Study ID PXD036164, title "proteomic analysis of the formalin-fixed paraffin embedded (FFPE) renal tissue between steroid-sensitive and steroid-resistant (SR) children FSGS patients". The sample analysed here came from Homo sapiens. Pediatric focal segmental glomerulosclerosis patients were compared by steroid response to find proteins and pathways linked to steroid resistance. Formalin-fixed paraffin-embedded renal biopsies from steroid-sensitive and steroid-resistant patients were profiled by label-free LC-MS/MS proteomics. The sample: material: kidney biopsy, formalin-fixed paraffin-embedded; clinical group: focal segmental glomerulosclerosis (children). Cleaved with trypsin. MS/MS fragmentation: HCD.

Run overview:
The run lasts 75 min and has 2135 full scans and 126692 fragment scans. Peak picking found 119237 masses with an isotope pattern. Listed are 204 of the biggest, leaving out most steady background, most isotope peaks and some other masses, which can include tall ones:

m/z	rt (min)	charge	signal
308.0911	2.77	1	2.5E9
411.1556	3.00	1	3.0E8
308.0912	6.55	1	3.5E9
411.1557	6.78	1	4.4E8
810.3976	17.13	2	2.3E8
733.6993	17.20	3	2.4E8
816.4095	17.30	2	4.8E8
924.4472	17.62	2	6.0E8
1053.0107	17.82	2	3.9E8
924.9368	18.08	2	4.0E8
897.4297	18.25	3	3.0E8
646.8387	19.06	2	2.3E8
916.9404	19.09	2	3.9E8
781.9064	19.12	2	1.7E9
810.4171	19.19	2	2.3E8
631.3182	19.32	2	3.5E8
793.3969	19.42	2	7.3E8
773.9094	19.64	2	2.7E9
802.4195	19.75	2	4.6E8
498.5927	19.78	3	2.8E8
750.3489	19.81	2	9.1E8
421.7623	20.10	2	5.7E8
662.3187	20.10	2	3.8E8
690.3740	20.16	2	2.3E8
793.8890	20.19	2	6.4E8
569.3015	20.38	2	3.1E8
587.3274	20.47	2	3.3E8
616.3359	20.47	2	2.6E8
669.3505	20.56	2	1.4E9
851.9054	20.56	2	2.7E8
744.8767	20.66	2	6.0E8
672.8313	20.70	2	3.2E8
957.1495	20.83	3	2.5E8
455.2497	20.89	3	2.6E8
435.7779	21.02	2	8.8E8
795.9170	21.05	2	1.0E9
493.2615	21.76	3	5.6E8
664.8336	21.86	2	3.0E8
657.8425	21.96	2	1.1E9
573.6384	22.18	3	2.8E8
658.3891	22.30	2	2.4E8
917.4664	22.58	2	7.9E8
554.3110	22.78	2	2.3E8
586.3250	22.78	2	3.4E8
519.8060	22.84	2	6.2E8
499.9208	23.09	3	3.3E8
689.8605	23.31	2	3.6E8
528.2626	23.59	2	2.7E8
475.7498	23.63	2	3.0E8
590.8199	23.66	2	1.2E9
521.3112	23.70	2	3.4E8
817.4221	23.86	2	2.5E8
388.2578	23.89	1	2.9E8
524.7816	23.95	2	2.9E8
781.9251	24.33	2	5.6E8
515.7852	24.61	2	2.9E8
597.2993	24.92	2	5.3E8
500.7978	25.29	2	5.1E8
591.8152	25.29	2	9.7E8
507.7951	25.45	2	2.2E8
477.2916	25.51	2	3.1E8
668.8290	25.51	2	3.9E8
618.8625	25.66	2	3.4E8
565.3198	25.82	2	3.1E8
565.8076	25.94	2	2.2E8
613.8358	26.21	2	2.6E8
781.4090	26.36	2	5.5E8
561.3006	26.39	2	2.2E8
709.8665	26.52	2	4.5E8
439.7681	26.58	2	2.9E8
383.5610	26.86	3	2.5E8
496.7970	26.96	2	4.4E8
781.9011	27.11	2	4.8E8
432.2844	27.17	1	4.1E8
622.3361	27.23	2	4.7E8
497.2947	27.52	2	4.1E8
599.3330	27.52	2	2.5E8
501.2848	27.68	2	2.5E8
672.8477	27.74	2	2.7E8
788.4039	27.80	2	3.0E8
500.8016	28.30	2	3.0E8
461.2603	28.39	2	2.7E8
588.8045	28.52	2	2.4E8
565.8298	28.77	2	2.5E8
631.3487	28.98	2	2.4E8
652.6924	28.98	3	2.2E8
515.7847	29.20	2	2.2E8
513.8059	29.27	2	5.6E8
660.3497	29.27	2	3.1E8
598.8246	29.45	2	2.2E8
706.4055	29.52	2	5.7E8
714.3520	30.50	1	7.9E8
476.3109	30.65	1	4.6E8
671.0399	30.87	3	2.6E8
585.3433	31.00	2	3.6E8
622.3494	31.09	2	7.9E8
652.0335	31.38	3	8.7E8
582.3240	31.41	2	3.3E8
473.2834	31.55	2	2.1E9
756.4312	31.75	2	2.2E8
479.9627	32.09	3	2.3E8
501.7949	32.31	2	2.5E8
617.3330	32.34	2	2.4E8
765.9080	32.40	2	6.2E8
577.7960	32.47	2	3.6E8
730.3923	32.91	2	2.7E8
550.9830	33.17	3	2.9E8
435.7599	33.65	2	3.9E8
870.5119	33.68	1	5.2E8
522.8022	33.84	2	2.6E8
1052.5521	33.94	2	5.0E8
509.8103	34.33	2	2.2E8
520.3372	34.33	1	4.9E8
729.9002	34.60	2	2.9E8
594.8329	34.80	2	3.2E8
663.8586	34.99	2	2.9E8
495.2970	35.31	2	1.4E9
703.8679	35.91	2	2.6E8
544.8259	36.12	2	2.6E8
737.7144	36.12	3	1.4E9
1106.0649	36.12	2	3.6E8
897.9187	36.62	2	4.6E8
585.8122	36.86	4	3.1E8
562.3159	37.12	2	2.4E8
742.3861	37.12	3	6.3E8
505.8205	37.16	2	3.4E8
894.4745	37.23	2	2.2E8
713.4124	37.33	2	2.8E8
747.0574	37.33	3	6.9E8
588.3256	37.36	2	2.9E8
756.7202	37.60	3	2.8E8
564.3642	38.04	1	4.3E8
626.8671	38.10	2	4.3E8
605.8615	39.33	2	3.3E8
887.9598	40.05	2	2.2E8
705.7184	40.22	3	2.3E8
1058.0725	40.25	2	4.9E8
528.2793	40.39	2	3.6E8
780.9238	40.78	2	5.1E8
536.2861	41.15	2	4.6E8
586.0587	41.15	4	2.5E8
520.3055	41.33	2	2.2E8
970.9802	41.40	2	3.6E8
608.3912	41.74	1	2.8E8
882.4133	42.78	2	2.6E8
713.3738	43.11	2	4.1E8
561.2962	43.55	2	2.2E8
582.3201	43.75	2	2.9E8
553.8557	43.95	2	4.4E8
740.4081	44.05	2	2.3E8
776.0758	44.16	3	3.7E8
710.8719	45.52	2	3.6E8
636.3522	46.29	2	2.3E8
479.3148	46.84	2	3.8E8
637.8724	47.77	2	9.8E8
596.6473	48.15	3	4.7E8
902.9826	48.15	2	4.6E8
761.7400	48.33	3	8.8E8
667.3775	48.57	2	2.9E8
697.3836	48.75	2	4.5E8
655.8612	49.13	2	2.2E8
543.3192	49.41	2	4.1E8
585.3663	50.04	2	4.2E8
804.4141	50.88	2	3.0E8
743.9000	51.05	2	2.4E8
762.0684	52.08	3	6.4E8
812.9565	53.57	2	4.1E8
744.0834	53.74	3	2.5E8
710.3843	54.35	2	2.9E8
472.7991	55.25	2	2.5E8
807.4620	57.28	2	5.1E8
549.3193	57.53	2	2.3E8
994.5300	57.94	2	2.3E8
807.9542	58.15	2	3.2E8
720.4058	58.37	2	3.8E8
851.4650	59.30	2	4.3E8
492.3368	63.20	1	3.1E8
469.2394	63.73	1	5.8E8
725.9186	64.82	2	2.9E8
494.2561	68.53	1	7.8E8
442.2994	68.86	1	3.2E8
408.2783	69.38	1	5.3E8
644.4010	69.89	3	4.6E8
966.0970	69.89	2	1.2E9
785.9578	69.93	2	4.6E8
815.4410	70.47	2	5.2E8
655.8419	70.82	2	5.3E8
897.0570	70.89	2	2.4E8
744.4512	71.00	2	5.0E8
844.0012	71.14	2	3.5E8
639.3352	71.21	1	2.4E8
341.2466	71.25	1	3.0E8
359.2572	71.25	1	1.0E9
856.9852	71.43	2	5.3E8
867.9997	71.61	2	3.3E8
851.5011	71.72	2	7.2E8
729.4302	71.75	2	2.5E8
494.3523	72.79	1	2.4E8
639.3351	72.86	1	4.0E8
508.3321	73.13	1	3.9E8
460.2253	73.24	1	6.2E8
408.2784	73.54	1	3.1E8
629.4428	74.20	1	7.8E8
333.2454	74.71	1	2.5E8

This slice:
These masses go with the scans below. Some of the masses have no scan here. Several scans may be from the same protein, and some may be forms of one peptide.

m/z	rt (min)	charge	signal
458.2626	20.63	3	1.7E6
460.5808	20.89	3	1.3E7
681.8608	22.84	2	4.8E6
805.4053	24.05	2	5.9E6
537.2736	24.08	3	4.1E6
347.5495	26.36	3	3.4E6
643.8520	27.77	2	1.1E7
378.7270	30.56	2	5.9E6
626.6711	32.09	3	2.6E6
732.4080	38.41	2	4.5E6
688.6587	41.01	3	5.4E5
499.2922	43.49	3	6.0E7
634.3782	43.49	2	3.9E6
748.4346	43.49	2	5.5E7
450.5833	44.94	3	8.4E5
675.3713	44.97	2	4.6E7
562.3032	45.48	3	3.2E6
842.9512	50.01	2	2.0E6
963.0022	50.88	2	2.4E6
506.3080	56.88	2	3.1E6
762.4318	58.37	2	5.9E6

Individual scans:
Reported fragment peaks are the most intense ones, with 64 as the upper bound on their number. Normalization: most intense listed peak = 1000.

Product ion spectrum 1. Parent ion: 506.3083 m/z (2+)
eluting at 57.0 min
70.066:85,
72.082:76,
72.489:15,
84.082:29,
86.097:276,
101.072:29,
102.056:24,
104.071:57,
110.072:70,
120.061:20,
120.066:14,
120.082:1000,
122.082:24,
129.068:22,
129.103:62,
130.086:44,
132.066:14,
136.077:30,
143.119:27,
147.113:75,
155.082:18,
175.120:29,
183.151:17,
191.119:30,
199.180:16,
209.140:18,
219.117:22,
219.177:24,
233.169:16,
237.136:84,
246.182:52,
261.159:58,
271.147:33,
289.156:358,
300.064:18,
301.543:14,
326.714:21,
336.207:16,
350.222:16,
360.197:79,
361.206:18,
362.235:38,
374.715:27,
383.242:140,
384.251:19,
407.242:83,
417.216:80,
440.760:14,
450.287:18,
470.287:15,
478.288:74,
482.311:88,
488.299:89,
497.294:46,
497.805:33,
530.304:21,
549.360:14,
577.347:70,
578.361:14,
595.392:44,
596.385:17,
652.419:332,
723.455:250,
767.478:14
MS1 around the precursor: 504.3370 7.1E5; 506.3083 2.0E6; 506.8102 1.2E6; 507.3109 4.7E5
First choice: [Formyl]-LFAGLVHVK - 0.85
Protein: Lambda-crystallin homolog (CRYL1, Q9Y2S2)
Peak identities: 72.082 is immonium V; 84.082 is immonium K-NH3; 86.097 is immonium L/I; 101.072 is int(AG-CO); 110.072 is immonium H; 120.082 is immonium F; 129.068 is int(AG); 129.103 is y1-H2O; 130.086 is y1-NH3; 147.113 is y1; 209.140 is int(VH-CO); 237.136 is int(VH); 246.182 is y2; 261.159 is a2; 271.147 is b2-H2O; 289.156 is b2; 326.714 is y6²⁺; 336.207 is int(VHV); 350.222 is int(LVH); 360.197 is b3; 362.235 is y7²⁺; 374.715 is b7-H2O²⁺; 383.242 is y3; 407.242 is int(GLVH); 417.216 is b4; 482.311 is y4; 497.294 is p-H2O²⁺; 530.304 is b5; 578.361 is y5-NH3; 595.392 is y5; 652.419 is y6; 723.455 is y7

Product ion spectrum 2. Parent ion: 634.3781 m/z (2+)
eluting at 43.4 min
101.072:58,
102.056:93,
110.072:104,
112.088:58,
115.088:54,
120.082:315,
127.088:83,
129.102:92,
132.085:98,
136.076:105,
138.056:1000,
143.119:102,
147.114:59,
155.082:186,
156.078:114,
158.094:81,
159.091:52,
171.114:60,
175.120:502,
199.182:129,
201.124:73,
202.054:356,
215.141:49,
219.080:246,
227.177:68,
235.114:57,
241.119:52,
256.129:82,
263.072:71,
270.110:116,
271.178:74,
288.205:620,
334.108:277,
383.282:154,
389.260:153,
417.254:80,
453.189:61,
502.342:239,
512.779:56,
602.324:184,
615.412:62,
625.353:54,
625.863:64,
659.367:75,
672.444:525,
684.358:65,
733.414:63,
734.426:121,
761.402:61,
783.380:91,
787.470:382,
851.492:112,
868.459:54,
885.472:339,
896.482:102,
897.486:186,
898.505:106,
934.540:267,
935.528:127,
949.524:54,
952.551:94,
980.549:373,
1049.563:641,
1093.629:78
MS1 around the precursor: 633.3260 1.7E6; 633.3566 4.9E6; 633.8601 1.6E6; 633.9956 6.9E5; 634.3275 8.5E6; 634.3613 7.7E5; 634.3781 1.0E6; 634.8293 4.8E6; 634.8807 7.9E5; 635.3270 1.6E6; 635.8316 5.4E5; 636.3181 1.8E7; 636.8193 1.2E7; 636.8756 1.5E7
First choice: LLRPELEELR - 0.99
Protein: NADH-cytochrome b5 reductase 3 (CYB5R3, P00387)
Peak identities: 102.056 is immonium E; 112.088 is immonium R-NH3; 158.094 is y1-NH3; 175.120 is y1; 199.182 is a2; 227.177 is b2; 271.178 is y2-NH3; 288.205 is y2; 383.282 is b3; 417.254 is b7-H2O²⁺; 512.779 is y8-NH3²⁺; 625.863 is p-NH3²⁺; 885.472 is y7; 952.551 is a8; 980.549 is b8; 1093.629 is b9

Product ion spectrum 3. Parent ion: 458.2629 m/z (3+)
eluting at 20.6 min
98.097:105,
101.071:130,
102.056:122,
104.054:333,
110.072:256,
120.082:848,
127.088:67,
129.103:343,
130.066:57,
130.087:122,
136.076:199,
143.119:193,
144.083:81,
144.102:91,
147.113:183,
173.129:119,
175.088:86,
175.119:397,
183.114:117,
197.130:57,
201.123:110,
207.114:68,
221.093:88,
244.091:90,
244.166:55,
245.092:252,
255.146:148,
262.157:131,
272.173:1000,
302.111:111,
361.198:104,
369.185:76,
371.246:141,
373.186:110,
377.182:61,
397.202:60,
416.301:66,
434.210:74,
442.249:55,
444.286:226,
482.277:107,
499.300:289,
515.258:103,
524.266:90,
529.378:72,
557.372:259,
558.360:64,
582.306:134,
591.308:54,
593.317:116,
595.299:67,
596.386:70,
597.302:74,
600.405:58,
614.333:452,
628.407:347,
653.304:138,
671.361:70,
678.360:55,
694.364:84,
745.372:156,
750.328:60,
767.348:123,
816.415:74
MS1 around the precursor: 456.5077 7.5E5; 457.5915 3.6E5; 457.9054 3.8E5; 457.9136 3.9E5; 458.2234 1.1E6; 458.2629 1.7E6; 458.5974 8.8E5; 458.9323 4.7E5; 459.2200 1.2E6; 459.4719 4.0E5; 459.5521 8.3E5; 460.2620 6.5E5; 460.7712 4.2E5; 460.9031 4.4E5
First choice: K[Methyl]TTVLAMDQVPR - 0.85
Protein: NAD(P) transhydrogenase, mitochondrial (NNT, Q13423)
Peak identities: 101.071 is immonium Q; 104.054 is immonium M; 173.129 is int(TV-CO); 175.119 is y1; 183.114 is int(TV-H2O); 197.130 is int(VP); 201.123 is int(TV); 244.166 is b2; 255.146 is y2-NH3; 272.173 is y2; 371.246 is y3; 373.186 is y6²⁺; 444.286 is b4; 482.277 is y4-NH3; 499.300 is y4; 529.378 is a5; 557.372 is b5; 591.308 is b11-NH3²⁺; 597.302 is y5-NH3; 614.333 is y5; 628.407 is b6; 745.372 is y6; 816.415 is y7

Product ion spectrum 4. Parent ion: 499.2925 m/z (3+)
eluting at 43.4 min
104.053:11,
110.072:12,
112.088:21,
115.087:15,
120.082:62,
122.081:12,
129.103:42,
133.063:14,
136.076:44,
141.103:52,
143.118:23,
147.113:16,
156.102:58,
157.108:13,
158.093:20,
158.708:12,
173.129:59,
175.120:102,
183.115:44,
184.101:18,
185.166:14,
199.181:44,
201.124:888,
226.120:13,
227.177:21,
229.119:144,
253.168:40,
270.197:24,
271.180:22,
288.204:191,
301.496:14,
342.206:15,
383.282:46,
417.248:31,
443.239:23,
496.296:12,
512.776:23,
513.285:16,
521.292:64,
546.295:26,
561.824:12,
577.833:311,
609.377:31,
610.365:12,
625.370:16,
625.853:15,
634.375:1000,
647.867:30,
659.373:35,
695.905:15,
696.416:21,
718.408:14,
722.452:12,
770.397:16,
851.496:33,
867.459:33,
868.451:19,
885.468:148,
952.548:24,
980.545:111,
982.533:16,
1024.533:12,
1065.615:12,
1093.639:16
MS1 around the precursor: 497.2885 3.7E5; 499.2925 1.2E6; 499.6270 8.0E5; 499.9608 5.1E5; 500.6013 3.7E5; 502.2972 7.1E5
Against scan 2, this peptide measures about 228.11 Da heavier. The two peak together, so the shorter may have broken off the longer in the ion source. The peaks in common include scan 2's y1, y2 and y7.
First choice: DILLRPELEELR - 0.99
Protein: NADH-cytochrome b5 reductase 3 (CYB5R3, P00387)
Peak identities: 112.088 is immonium R-NH3; 157.108 is y1-H2O; 158.093 is y1-NH3; 175.120 is y1; 199.181 is int(IL-CO); 201.124 is a2; 227.177 is int(IL); 229.119 is b2; 271.180 is y2-NH3; 288.204 is y2; 342.206 is b3; 417.248 is y3; 443.239 is y7²⁺; 512.776 is y8-NH3²⁺; 521.292 is y8²⁺; 546.295 is y4; 577.833 is y9²⁺; 625.370 is y10-H2O²⁺; 625.853 is y10-NH3²⁺; 634.375 is y10²⁺; 659.373 is y5; 867.459 is y7-H2O; 868.451 is y7-NH3; 885.468 is y7

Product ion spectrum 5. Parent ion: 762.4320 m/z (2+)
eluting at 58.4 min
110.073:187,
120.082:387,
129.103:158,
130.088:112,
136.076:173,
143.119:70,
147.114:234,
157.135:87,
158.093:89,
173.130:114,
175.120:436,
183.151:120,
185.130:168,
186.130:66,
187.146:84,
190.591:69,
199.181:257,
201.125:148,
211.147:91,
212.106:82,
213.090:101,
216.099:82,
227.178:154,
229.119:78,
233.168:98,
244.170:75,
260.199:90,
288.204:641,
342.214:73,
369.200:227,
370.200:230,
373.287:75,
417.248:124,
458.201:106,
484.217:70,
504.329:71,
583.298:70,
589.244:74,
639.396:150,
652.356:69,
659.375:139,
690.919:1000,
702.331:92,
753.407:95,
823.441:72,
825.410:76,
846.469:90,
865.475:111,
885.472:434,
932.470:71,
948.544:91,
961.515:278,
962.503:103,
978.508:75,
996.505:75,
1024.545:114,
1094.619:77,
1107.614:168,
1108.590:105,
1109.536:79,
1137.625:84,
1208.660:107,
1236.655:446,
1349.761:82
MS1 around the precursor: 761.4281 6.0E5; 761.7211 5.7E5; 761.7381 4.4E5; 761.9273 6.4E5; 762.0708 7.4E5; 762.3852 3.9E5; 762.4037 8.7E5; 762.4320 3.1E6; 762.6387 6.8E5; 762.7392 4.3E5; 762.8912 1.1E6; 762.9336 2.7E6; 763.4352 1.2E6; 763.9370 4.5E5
Relative to scan 4, this peptide measures about 27.99 Da heavier. Shared peaks include that scan's y1, y2, y3, y5 and y7. Moved by the same mass: scan 4's b3 to 370.200.
First choice: [Formyl]-DILLRPELEELR - 0.85
Protein: NADH-cytochrome b5 reductase 3 (CYB5R3, P00387)
Peak identities: 158.093 is y1-NH3; 175.120 is y1; 199.181 is int(IL-CO); 227.178 is int(IL); 229.119 is a2; 288.204 is y2; 370.200 is b3; 417.248 is y3; 659.375 is y5; 690.919 is y11²⁺; 865.475 is b7; 885.472 is y7; 1024.545 is y8-NH3; 1107.614 is b9; 1137.625 is y9-NH3; 1208.660 is a10; 1236.655 is b10

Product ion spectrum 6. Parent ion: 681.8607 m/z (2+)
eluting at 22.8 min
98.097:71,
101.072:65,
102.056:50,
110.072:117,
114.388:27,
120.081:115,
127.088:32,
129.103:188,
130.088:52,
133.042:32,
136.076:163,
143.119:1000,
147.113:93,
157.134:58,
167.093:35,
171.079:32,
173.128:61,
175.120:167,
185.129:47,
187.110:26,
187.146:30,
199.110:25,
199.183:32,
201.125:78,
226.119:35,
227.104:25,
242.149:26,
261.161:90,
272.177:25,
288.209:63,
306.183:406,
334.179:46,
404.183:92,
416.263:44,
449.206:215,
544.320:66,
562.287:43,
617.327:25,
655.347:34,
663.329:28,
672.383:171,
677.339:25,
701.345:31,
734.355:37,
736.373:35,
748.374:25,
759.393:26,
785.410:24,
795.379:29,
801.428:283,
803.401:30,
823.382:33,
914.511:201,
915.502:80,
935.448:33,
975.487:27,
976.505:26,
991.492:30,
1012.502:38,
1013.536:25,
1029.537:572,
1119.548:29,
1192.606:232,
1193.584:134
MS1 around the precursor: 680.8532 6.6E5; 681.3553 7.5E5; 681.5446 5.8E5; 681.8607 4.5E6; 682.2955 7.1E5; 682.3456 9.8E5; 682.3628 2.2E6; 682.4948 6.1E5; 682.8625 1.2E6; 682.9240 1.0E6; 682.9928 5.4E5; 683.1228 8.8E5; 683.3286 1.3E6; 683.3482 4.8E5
First choice: [Carbamidomethyl]-LYDIEQQQIR - 0.85
Protein: Lambda-crystallin homolog (CRYL1, Q9Y2S2)
Peak identities: 101.072 is immonium Q; 102.056 is immonium E; 136.076 is immonium Y; 143.119 is a1; 175.120 is y1; 242.149 is int(QI); 288.209 is y2; 306.183 is a2; 334.179 is b2; 416.263 is y3; 449.206 is b3; 544.320 is y4; 562.287 is b4; 655.347 is y5-NH3; 672.383 is y5; 801.428 is y6; 914.511 is y7; 1012.502 is y8-NH3; 1029.537 is y8; 1192.606 is y9

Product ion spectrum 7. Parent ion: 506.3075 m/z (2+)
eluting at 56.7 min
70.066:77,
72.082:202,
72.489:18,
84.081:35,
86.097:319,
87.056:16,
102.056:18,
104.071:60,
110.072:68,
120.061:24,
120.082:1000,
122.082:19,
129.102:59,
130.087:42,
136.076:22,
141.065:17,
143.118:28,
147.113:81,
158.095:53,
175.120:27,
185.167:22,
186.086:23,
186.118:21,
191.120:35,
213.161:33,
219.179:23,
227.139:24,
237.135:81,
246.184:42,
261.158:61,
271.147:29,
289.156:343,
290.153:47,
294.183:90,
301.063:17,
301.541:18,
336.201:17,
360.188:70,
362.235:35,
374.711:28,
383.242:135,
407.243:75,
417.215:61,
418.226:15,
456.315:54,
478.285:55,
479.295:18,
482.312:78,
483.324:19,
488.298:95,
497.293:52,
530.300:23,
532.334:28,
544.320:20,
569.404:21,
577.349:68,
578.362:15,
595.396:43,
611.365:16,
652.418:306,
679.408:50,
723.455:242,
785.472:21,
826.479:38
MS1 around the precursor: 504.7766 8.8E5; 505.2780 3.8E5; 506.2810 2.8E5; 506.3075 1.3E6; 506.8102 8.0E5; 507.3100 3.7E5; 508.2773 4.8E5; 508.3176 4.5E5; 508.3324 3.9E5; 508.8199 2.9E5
Same precursor as scan 1 and at about the same time. Shared peaks include that scan's y1, y2, y3, y4, y5, y6, y7 and y7²⁺.
First choice: [Formyl]-LFAGLVHVK - 0.85
Protein: Lambda-crystallin homolog (CRYL1, Q9Y2S2)
Peak identities: 72.082 is immonium V; 84.081 is immonium K-NH3; 86.097 is immonium L/I; 110.072 is immonium H; 120.082 is immonium F; 129.102 is y1-H2O; 130.087 is y1-NH3; 147.113 is y1; 185.167 is int(LV-CO); 213.161 is int(LV); 237.135 is int(VH); 246.184 is y2; 261.158 is a2; 271.147 is b2-H2O; 289.156 is b2; 362.235 is y7²⁺; 374.711 is b7-H2O²⁺; 383.242 is y3; 407.243 is int(GLVH); 417.215 is b4; 482.312 is y4; 530.300 is b5; 595.396 is y5; 652.418 is y6; 723.455 is y7

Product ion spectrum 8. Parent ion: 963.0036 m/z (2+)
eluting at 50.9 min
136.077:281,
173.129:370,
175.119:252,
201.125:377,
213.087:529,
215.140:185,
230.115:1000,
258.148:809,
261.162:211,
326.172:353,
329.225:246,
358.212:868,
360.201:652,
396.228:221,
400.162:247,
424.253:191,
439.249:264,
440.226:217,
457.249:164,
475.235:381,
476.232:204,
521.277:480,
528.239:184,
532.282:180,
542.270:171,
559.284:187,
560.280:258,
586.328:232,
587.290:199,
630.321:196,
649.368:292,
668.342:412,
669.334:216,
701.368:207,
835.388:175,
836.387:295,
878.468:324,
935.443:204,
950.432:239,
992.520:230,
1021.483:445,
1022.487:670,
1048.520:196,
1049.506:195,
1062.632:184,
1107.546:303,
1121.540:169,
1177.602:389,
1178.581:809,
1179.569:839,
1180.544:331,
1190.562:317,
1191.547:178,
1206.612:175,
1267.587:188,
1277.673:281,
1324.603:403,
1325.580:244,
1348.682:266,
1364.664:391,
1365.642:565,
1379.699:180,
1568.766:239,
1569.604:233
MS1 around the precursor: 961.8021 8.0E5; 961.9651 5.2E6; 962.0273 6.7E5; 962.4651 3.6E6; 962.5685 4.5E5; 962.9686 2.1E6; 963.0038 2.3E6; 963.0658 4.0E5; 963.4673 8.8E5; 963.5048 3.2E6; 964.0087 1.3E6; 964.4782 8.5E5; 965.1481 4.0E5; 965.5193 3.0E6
First choice: SLGVGYAAVDNPIFYKPN - 0.99
Protein: NAD(P) transhydrogenase, mitochondrial (NNT, Q13423)
Peak identities: 136.077 is immonium Y; 173.129 is a2; 201.125 is b2; 213.087 is y2-NH3; 230.115 is y2; 258.148 is b3; 358.212 is y3; 396.228 is b5-H2O; 521.277 is y4; 559.284 is b6-H2O; 630.321 is b7-H2O; 649.368 is int(PIFYK); 668.342 is y5; 701.368 is b8-H2O; 878.468 is y7; 992.520 is y8; 1107.546 is y9; 1206.612 is y10; 1277.673 is y11; 1348.682 is y12; 1568.766 is y14

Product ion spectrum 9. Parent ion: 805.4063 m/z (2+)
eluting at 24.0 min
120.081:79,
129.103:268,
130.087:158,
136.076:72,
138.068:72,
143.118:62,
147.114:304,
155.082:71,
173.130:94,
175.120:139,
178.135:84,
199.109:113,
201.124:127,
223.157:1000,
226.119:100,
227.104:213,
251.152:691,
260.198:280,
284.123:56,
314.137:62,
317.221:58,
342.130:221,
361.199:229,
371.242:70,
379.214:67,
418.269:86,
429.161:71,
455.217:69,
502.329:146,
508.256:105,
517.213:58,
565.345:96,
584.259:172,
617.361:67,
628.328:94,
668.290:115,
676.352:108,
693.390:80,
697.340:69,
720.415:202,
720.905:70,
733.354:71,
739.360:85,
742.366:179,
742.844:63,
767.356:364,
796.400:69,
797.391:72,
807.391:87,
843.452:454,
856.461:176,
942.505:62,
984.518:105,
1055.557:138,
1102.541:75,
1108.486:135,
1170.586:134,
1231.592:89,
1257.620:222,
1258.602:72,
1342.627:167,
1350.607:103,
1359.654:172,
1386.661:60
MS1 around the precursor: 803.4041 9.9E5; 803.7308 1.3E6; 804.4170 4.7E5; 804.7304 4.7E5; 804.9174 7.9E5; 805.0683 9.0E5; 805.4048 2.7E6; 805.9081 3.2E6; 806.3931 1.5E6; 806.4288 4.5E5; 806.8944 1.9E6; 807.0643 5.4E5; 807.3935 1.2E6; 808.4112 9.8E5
First choice: HIQEC[Carbamidomethyl]VPEDLELK - 0.99
Protein: Lambda-crystallin homolog (CRYL1, Q9Y2S2)
Peak identities: 129.103 is y1-H2O; 130.087 is y1-NH3; 147.114 is y1; 199.109 is int(PE-CO); 223.157 is a2; 227.104 is int(PE); 251.152 is b2; 260.198 is y2; 342.130 is int(PED); 361.199 is b3-H2O; 379.214 is b3; 455.217 is int(PEDL); 502.329 is y4; 508.256 is b4; 517.213 is int(QEC[Carbamidomethyl]V); 584.259 is int(PEDLE); 617.361 is y5; 668.290 is b5; 697.340 is int(PEDLEL); 739.360 is a6; 767.356 is b6; 796.400 is p-H2O²⁺; 843.452 is y7; 942.505 is y8; 1102.541 is y9; 1108.486 is b9; 1231.592 is y10; 1342.627 is y11-NH3; 1350.607 is b11; 1359.654 is y11

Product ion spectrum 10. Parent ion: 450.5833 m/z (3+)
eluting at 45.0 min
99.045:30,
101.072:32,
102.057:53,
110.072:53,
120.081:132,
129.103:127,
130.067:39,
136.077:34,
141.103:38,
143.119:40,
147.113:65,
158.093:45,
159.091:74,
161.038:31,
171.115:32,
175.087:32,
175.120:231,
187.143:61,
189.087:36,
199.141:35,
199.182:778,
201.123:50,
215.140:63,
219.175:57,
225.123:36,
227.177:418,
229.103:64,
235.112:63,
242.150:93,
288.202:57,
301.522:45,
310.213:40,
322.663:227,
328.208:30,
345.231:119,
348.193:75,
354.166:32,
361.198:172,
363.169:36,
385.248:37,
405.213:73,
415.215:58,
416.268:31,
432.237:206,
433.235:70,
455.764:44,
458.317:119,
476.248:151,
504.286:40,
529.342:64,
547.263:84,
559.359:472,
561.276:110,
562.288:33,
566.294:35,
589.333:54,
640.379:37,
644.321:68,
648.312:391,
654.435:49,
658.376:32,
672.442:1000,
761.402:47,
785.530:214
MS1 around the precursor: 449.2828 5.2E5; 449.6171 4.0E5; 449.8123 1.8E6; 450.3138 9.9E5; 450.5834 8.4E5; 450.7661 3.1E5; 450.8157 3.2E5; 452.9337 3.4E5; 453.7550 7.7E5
First choice: LQYAIISEAWR - 0.99
Protein: Lambda-crystallin homolog (CRYL1, Q9Y2S2)
Peak identities: 101.072 is immonium Q; 102.057 is immonium E; 136.077 is immonium Y; 158.093 is y1-NH3; 159.091 is immonium W; 175.120 is y1; 225.123 is b2-NH3; 242.150 is b2; 348.193 is int(YAI); 361.198 is y2; 363.169 is int(QYA); 385.248 is int(AIIS); 405.213 is b3; 415.215 is y3-NH3; 432.237 is y3; 476.248 is b4; 561.276 is y4; 589.333 is b5; 648.312 is y5; 761.402 is y6

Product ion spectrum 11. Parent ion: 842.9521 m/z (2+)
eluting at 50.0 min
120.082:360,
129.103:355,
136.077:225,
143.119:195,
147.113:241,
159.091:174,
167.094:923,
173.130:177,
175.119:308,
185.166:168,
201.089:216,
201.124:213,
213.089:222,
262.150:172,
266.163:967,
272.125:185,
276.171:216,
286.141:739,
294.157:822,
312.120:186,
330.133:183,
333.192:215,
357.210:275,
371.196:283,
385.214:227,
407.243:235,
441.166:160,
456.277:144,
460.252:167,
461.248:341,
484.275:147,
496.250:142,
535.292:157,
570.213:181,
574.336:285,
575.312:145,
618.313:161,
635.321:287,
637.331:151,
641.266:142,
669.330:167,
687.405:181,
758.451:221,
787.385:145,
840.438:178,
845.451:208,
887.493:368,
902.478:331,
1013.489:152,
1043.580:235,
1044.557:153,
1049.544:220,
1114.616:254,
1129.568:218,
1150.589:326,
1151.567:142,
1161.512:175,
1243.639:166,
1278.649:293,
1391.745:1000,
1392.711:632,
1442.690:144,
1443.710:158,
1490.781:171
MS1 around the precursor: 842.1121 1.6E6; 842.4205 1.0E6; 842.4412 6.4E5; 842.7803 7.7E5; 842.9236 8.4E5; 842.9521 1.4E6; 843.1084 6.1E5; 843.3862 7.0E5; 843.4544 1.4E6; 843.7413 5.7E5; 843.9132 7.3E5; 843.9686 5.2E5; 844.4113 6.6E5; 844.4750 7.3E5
First choice: H[Carbamidomethyl]VLQTFGPIPEFSR - 0.65; alternatively [Carbamidomethyl]-HVLQTFGPIPEFSR - 0.20
Protein: Lambda-crystallin homolog (CRYL1, Q9Y2S2)
Peak identities for the first candidate: 120.082 is immonium F; 167.094 is a1; 175.119 is y1; 262.150 is y2; 266.163 is a2; 294.157 is b2; 407.243 is b3; 535.292 is b4; 635.321 is y5; 840.438 is b7; 845.451 is y7; 902.478 is y8; 1049.544 is y9; 1150.589 is y10; 1278.649 is y11; 1391.745 is y12; 1490.781 is y13

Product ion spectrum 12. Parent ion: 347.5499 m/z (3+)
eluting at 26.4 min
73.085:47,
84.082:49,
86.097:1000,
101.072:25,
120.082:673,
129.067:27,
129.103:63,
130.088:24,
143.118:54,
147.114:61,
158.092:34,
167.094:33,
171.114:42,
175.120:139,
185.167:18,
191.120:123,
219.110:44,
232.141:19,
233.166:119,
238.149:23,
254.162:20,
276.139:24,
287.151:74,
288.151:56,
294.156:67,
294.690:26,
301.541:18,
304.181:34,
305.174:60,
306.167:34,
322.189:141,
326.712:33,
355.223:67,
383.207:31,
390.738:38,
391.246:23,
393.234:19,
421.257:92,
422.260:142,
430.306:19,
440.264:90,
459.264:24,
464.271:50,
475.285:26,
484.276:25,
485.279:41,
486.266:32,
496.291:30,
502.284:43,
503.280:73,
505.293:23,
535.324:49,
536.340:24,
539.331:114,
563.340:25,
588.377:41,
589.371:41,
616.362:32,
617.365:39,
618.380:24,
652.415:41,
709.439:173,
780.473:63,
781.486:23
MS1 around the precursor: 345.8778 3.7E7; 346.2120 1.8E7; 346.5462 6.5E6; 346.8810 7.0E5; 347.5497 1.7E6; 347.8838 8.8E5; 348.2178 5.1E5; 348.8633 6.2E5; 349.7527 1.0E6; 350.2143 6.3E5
First choice: LFAGLVH[Carbamidomethyl]VK - 0.75
Protein: Lambda-crystallin homolog (CRYL1, Q9Y2S2), if the peptide is right
Peak identities: 84.082 is immonium K-NH3; 86.097 is immonium L/I; 101.072 is int(AG-CO); 120.082 is immonium F; 129.067 is int(AG); 129.103 is y1-H2O; 130.088 is y1-NH3; 143.118 is int(GL-CO); 147.114 is y1; 171.114 is int(GL); 233.166 is a2; 294.156 is int(VH[Carbamidomethyl]); 326.712 is y5²⁺; 355.223 is y6²⁺; 390.738 is y7²⁺; 440.264 is y3; 464.271 is y8²⁺; 539.331 is y4; 652.415 is y5; 709.439 is y6; 780.473 is y7

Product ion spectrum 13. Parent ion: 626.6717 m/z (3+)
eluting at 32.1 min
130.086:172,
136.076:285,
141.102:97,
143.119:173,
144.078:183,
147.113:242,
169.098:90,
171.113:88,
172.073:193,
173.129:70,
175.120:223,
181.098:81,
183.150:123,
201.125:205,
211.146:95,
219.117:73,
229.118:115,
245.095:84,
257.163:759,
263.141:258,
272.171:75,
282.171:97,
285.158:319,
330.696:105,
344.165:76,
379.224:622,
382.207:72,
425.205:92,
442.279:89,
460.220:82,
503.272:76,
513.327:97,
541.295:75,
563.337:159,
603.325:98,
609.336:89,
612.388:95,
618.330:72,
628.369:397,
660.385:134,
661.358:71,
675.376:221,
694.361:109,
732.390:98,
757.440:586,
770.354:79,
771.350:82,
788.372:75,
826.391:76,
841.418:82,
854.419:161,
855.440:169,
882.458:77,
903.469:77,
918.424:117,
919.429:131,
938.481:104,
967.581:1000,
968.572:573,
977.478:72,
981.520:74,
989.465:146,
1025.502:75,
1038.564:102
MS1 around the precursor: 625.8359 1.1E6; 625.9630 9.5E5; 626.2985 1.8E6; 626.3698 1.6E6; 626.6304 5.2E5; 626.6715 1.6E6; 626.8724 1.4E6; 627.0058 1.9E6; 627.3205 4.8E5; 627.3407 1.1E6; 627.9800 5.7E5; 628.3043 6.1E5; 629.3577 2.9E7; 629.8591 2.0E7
First choice: APM[Oxidation]VNPTLGVH[Carbamidomethyl]EADLLK - 0.30
Protein: NAD(P) transhydrogenase, mitochondrial (NNT, Q13423), if the peptide is right
Peak identities: 130.086 is y1-NH3; 141.102 is a2; 147.113 is y1; 169.098 is b2; 618.330 is y11-NH3²⁺; 675.376 is y12²⁺; 732.390 is y13²⁺; 855.440 is y15²⁺; 882.458 is y7; 981.520 is y8; 1038.564 is y9

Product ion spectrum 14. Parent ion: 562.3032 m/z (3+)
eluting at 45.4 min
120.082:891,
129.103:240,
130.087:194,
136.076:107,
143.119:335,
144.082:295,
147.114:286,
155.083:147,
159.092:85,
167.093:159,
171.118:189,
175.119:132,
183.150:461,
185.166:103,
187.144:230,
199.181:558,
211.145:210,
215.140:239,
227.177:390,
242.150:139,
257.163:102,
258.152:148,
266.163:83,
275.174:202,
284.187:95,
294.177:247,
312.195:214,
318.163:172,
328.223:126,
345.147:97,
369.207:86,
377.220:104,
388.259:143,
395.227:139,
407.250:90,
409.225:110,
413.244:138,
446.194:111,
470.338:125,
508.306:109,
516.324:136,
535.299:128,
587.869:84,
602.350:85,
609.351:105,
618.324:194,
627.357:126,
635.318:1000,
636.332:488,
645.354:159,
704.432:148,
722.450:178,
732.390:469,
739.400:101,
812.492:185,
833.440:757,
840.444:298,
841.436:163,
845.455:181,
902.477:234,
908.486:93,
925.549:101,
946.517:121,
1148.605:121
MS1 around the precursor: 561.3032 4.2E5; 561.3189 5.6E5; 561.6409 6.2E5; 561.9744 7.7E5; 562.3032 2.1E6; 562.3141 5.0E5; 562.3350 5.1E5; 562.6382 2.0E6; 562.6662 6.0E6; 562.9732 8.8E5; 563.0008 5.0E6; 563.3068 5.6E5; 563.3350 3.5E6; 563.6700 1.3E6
First choice: [Carbamidomethyl]-HVLQTFGPIPEFSR - 0.20; alternatively H[Carbamidomethyl]VLQTFGPIPEFSR - 0.15
Protein: Lambda-crystallin homolog (CRYL1, Q9Y2S2), if the peptide is right
Peak identities for the first candidate: 120.082 is immonium F; 167.093 is a1; 175.119 is y1; 266.163 is a2; 318.163 is y5²⁺; 409.225 is y3; 535.299 is b4; 635.318 is y5; 840.444 is b7; 845.455 is y7; 902.477 is y8

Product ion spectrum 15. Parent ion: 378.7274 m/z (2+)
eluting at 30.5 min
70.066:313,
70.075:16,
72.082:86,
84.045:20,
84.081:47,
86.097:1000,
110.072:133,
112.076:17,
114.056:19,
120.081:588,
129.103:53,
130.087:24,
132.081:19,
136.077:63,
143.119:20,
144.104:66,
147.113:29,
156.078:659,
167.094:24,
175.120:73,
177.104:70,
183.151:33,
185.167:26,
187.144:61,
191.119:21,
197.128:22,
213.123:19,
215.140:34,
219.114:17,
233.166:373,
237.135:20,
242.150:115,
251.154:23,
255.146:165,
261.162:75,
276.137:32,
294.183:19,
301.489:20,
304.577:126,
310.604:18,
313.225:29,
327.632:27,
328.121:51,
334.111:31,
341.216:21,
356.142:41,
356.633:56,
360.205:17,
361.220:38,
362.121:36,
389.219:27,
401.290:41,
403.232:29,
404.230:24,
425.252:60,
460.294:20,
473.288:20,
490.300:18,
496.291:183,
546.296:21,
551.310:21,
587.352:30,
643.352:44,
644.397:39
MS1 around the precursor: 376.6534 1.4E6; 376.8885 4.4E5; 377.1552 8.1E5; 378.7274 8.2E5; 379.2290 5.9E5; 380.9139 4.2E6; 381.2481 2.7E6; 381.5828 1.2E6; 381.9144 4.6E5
First choice: LFAGLVH - 0.98
Protein: Lambda-crystallin homolog (CRYL1, Q9Y2S2)
Peak identities: 72.082 is immonium V; 86.097 is immonium L/I; 110.072 is immonium H; 120.081 is immonium F; 156.078 is y1; 191.119 is int(FA-CO); 219.114 is int(FA); 233.166 is a2; 237.135 is y2-H2O; 242.150 is int(AGL); 255.146 is y2; 261.162 is b2; 276.137 is int(FAG); 389.219 is b4; 425.252 is y4; 496.291 is y5; 643.352 is y6

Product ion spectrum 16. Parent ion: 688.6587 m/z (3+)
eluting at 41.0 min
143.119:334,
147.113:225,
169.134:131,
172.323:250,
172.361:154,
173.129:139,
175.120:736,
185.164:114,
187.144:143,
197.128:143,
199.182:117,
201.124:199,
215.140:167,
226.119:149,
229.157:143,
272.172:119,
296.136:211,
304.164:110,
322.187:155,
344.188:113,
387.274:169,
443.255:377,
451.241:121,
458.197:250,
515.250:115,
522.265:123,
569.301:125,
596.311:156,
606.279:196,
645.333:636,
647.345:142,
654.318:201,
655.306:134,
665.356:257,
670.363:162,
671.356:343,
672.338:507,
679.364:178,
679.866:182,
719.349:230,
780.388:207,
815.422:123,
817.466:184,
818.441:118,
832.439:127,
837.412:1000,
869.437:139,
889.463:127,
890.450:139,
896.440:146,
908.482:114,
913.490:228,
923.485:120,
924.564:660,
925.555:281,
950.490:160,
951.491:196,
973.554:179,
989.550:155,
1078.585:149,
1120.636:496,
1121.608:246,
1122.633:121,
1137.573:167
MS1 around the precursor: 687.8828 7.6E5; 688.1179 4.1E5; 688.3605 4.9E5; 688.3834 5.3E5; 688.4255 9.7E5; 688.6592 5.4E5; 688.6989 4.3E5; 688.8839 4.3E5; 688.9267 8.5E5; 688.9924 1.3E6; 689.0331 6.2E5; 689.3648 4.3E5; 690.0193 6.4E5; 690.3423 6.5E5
First choice: MSQYLESM[Oxidation]QIGDTIEFR - 0.70; alternatively M[Oxidation]SQYLESMQIGDTIEFR - 0.20
Protein: NADH-cytochrome b5 reductase 3 (CYB5R3, P00387)
Peak identities for the first candidate: 175.120 is y1; 226.119 is y3²⁺; 322.187 is y2; 647.345 is y5-H2O; 665.356 is y5; 780.388 is y6; 837.412 is y7; 950.490 is y8

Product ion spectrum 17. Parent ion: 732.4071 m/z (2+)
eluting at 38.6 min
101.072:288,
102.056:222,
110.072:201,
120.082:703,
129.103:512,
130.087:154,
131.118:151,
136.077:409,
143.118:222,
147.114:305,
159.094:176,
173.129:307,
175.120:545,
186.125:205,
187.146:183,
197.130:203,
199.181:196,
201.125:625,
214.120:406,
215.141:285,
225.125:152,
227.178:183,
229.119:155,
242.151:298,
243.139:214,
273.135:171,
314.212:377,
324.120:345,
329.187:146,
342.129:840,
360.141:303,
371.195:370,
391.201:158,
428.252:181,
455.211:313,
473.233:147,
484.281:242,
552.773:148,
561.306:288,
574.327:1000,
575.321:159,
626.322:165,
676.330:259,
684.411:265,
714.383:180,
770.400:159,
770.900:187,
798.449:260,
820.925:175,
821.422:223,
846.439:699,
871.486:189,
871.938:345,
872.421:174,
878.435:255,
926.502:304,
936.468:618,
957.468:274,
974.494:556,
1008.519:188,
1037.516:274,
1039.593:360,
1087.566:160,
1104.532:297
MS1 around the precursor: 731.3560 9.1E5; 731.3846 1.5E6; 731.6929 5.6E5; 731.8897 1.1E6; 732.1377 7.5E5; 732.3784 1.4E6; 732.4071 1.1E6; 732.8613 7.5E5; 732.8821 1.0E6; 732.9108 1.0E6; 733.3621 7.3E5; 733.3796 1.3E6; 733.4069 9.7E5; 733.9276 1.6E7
First choice: SIIITPGYGLC[Carbamidomethyl]AAK - 0.80
Protein: NAD(P) transhydrogenase, mitochondrial (NNT, Q13423), if the peptide is right
Peak identities: 129.103 is y1-H2O; 130.087 is y1-NH3; 136.077 is immonium Y; 147.114 is y1; 173.129 is a2; 201.125 is b2; 314.212 is b3; 936.468 is y9; 1037.516 is y10

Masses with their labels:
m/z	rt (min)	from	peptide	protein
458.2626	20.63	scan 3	K[Methyl]TTVLAMDQVPR	NNT
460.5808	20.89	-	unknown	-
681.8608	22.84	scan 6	[Carbamidomethyl]-LYDIEQQQIR	CRYL1
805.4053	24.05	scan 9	HIQEC[Carbamidomethyl]VPEDLELK	CRYL1
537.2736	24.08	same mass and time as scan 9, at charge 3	HIQEC[Carbamidomethyl]VPEDLELK	CRYL1
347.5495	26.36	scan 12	LFAGLVH[Carbamidomethyl]VK (uncertain)	CRYL1, if the peptide is right
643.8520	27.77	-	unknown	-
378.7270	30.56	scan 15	LFAGLVH	CRYL1
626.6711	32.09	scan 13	APM[Oxidation]VNPTLGVH[Carbamidomethyl]EADLLK (only a guess)	NNT, if the peptide is right
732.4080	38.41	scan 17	SIIITPGYGLC[Carbamidomethyl]AAK (uncertain)	NNT, if the peptide is right
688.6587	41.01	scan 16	MSQYLESM[Oxidation]QIGDTIEFR (site uncertain)	CYB5R3
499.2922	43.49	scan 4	DILLRPELEELR	CYB5R3
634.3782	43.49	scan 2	LLRPELEELR	CYB5R3
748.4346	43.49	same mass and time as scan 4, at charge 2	DILLRPELEELR	CYB5R3
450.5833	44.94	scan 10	LQYAIISEAWR	CRYL1
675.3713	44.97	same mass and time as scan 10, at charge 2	LQYAIISEAWR	CRYL1
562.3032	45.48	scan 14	[Carbamidomethyl]-HVLQTFGPIPEFSR (only a guess)	CRYL1, if the peptide is right
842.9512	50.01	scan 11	H[Carbamidomethyl]VLQTFGPIPEFSR (site uncertain)	CRYL1
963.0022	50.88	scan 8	SLGVGYAAVDNPIFYKPN	NNT
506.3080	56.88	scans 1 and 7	[Formyl]-LFAGLVHVK	CRYL1
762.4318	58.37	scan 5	[Formyl]-DILLRPELEELR	CYB5R3

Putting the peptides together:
- Scans 1, 6, 7, 9, 10, 11 and 15: 6 peptides of Lambda-crystallin homolog (CRYL1, Q9Y2S2). These scans cover residues 34-43, 90-102, 131-139, 198-208 and 261-274 of its 319 residues. Scans 12 and 14 may belong here too.
- Scans 2, 4, 5 and 16: 3 peptides of NADH-cytochrome b5 reductase 3 (CYB5R3, P00387). These scans cover residues 127-143 and 215-226 of its 301 residues.
- Scans 3 and 8: 2 peptides of NAD(P) transhydrogenase, mitochondrial (NNT, Q13423). These scans cover residues 171-182 and 1044-1061 of its 1086 residues. Scans 13 and 17 may belong here too.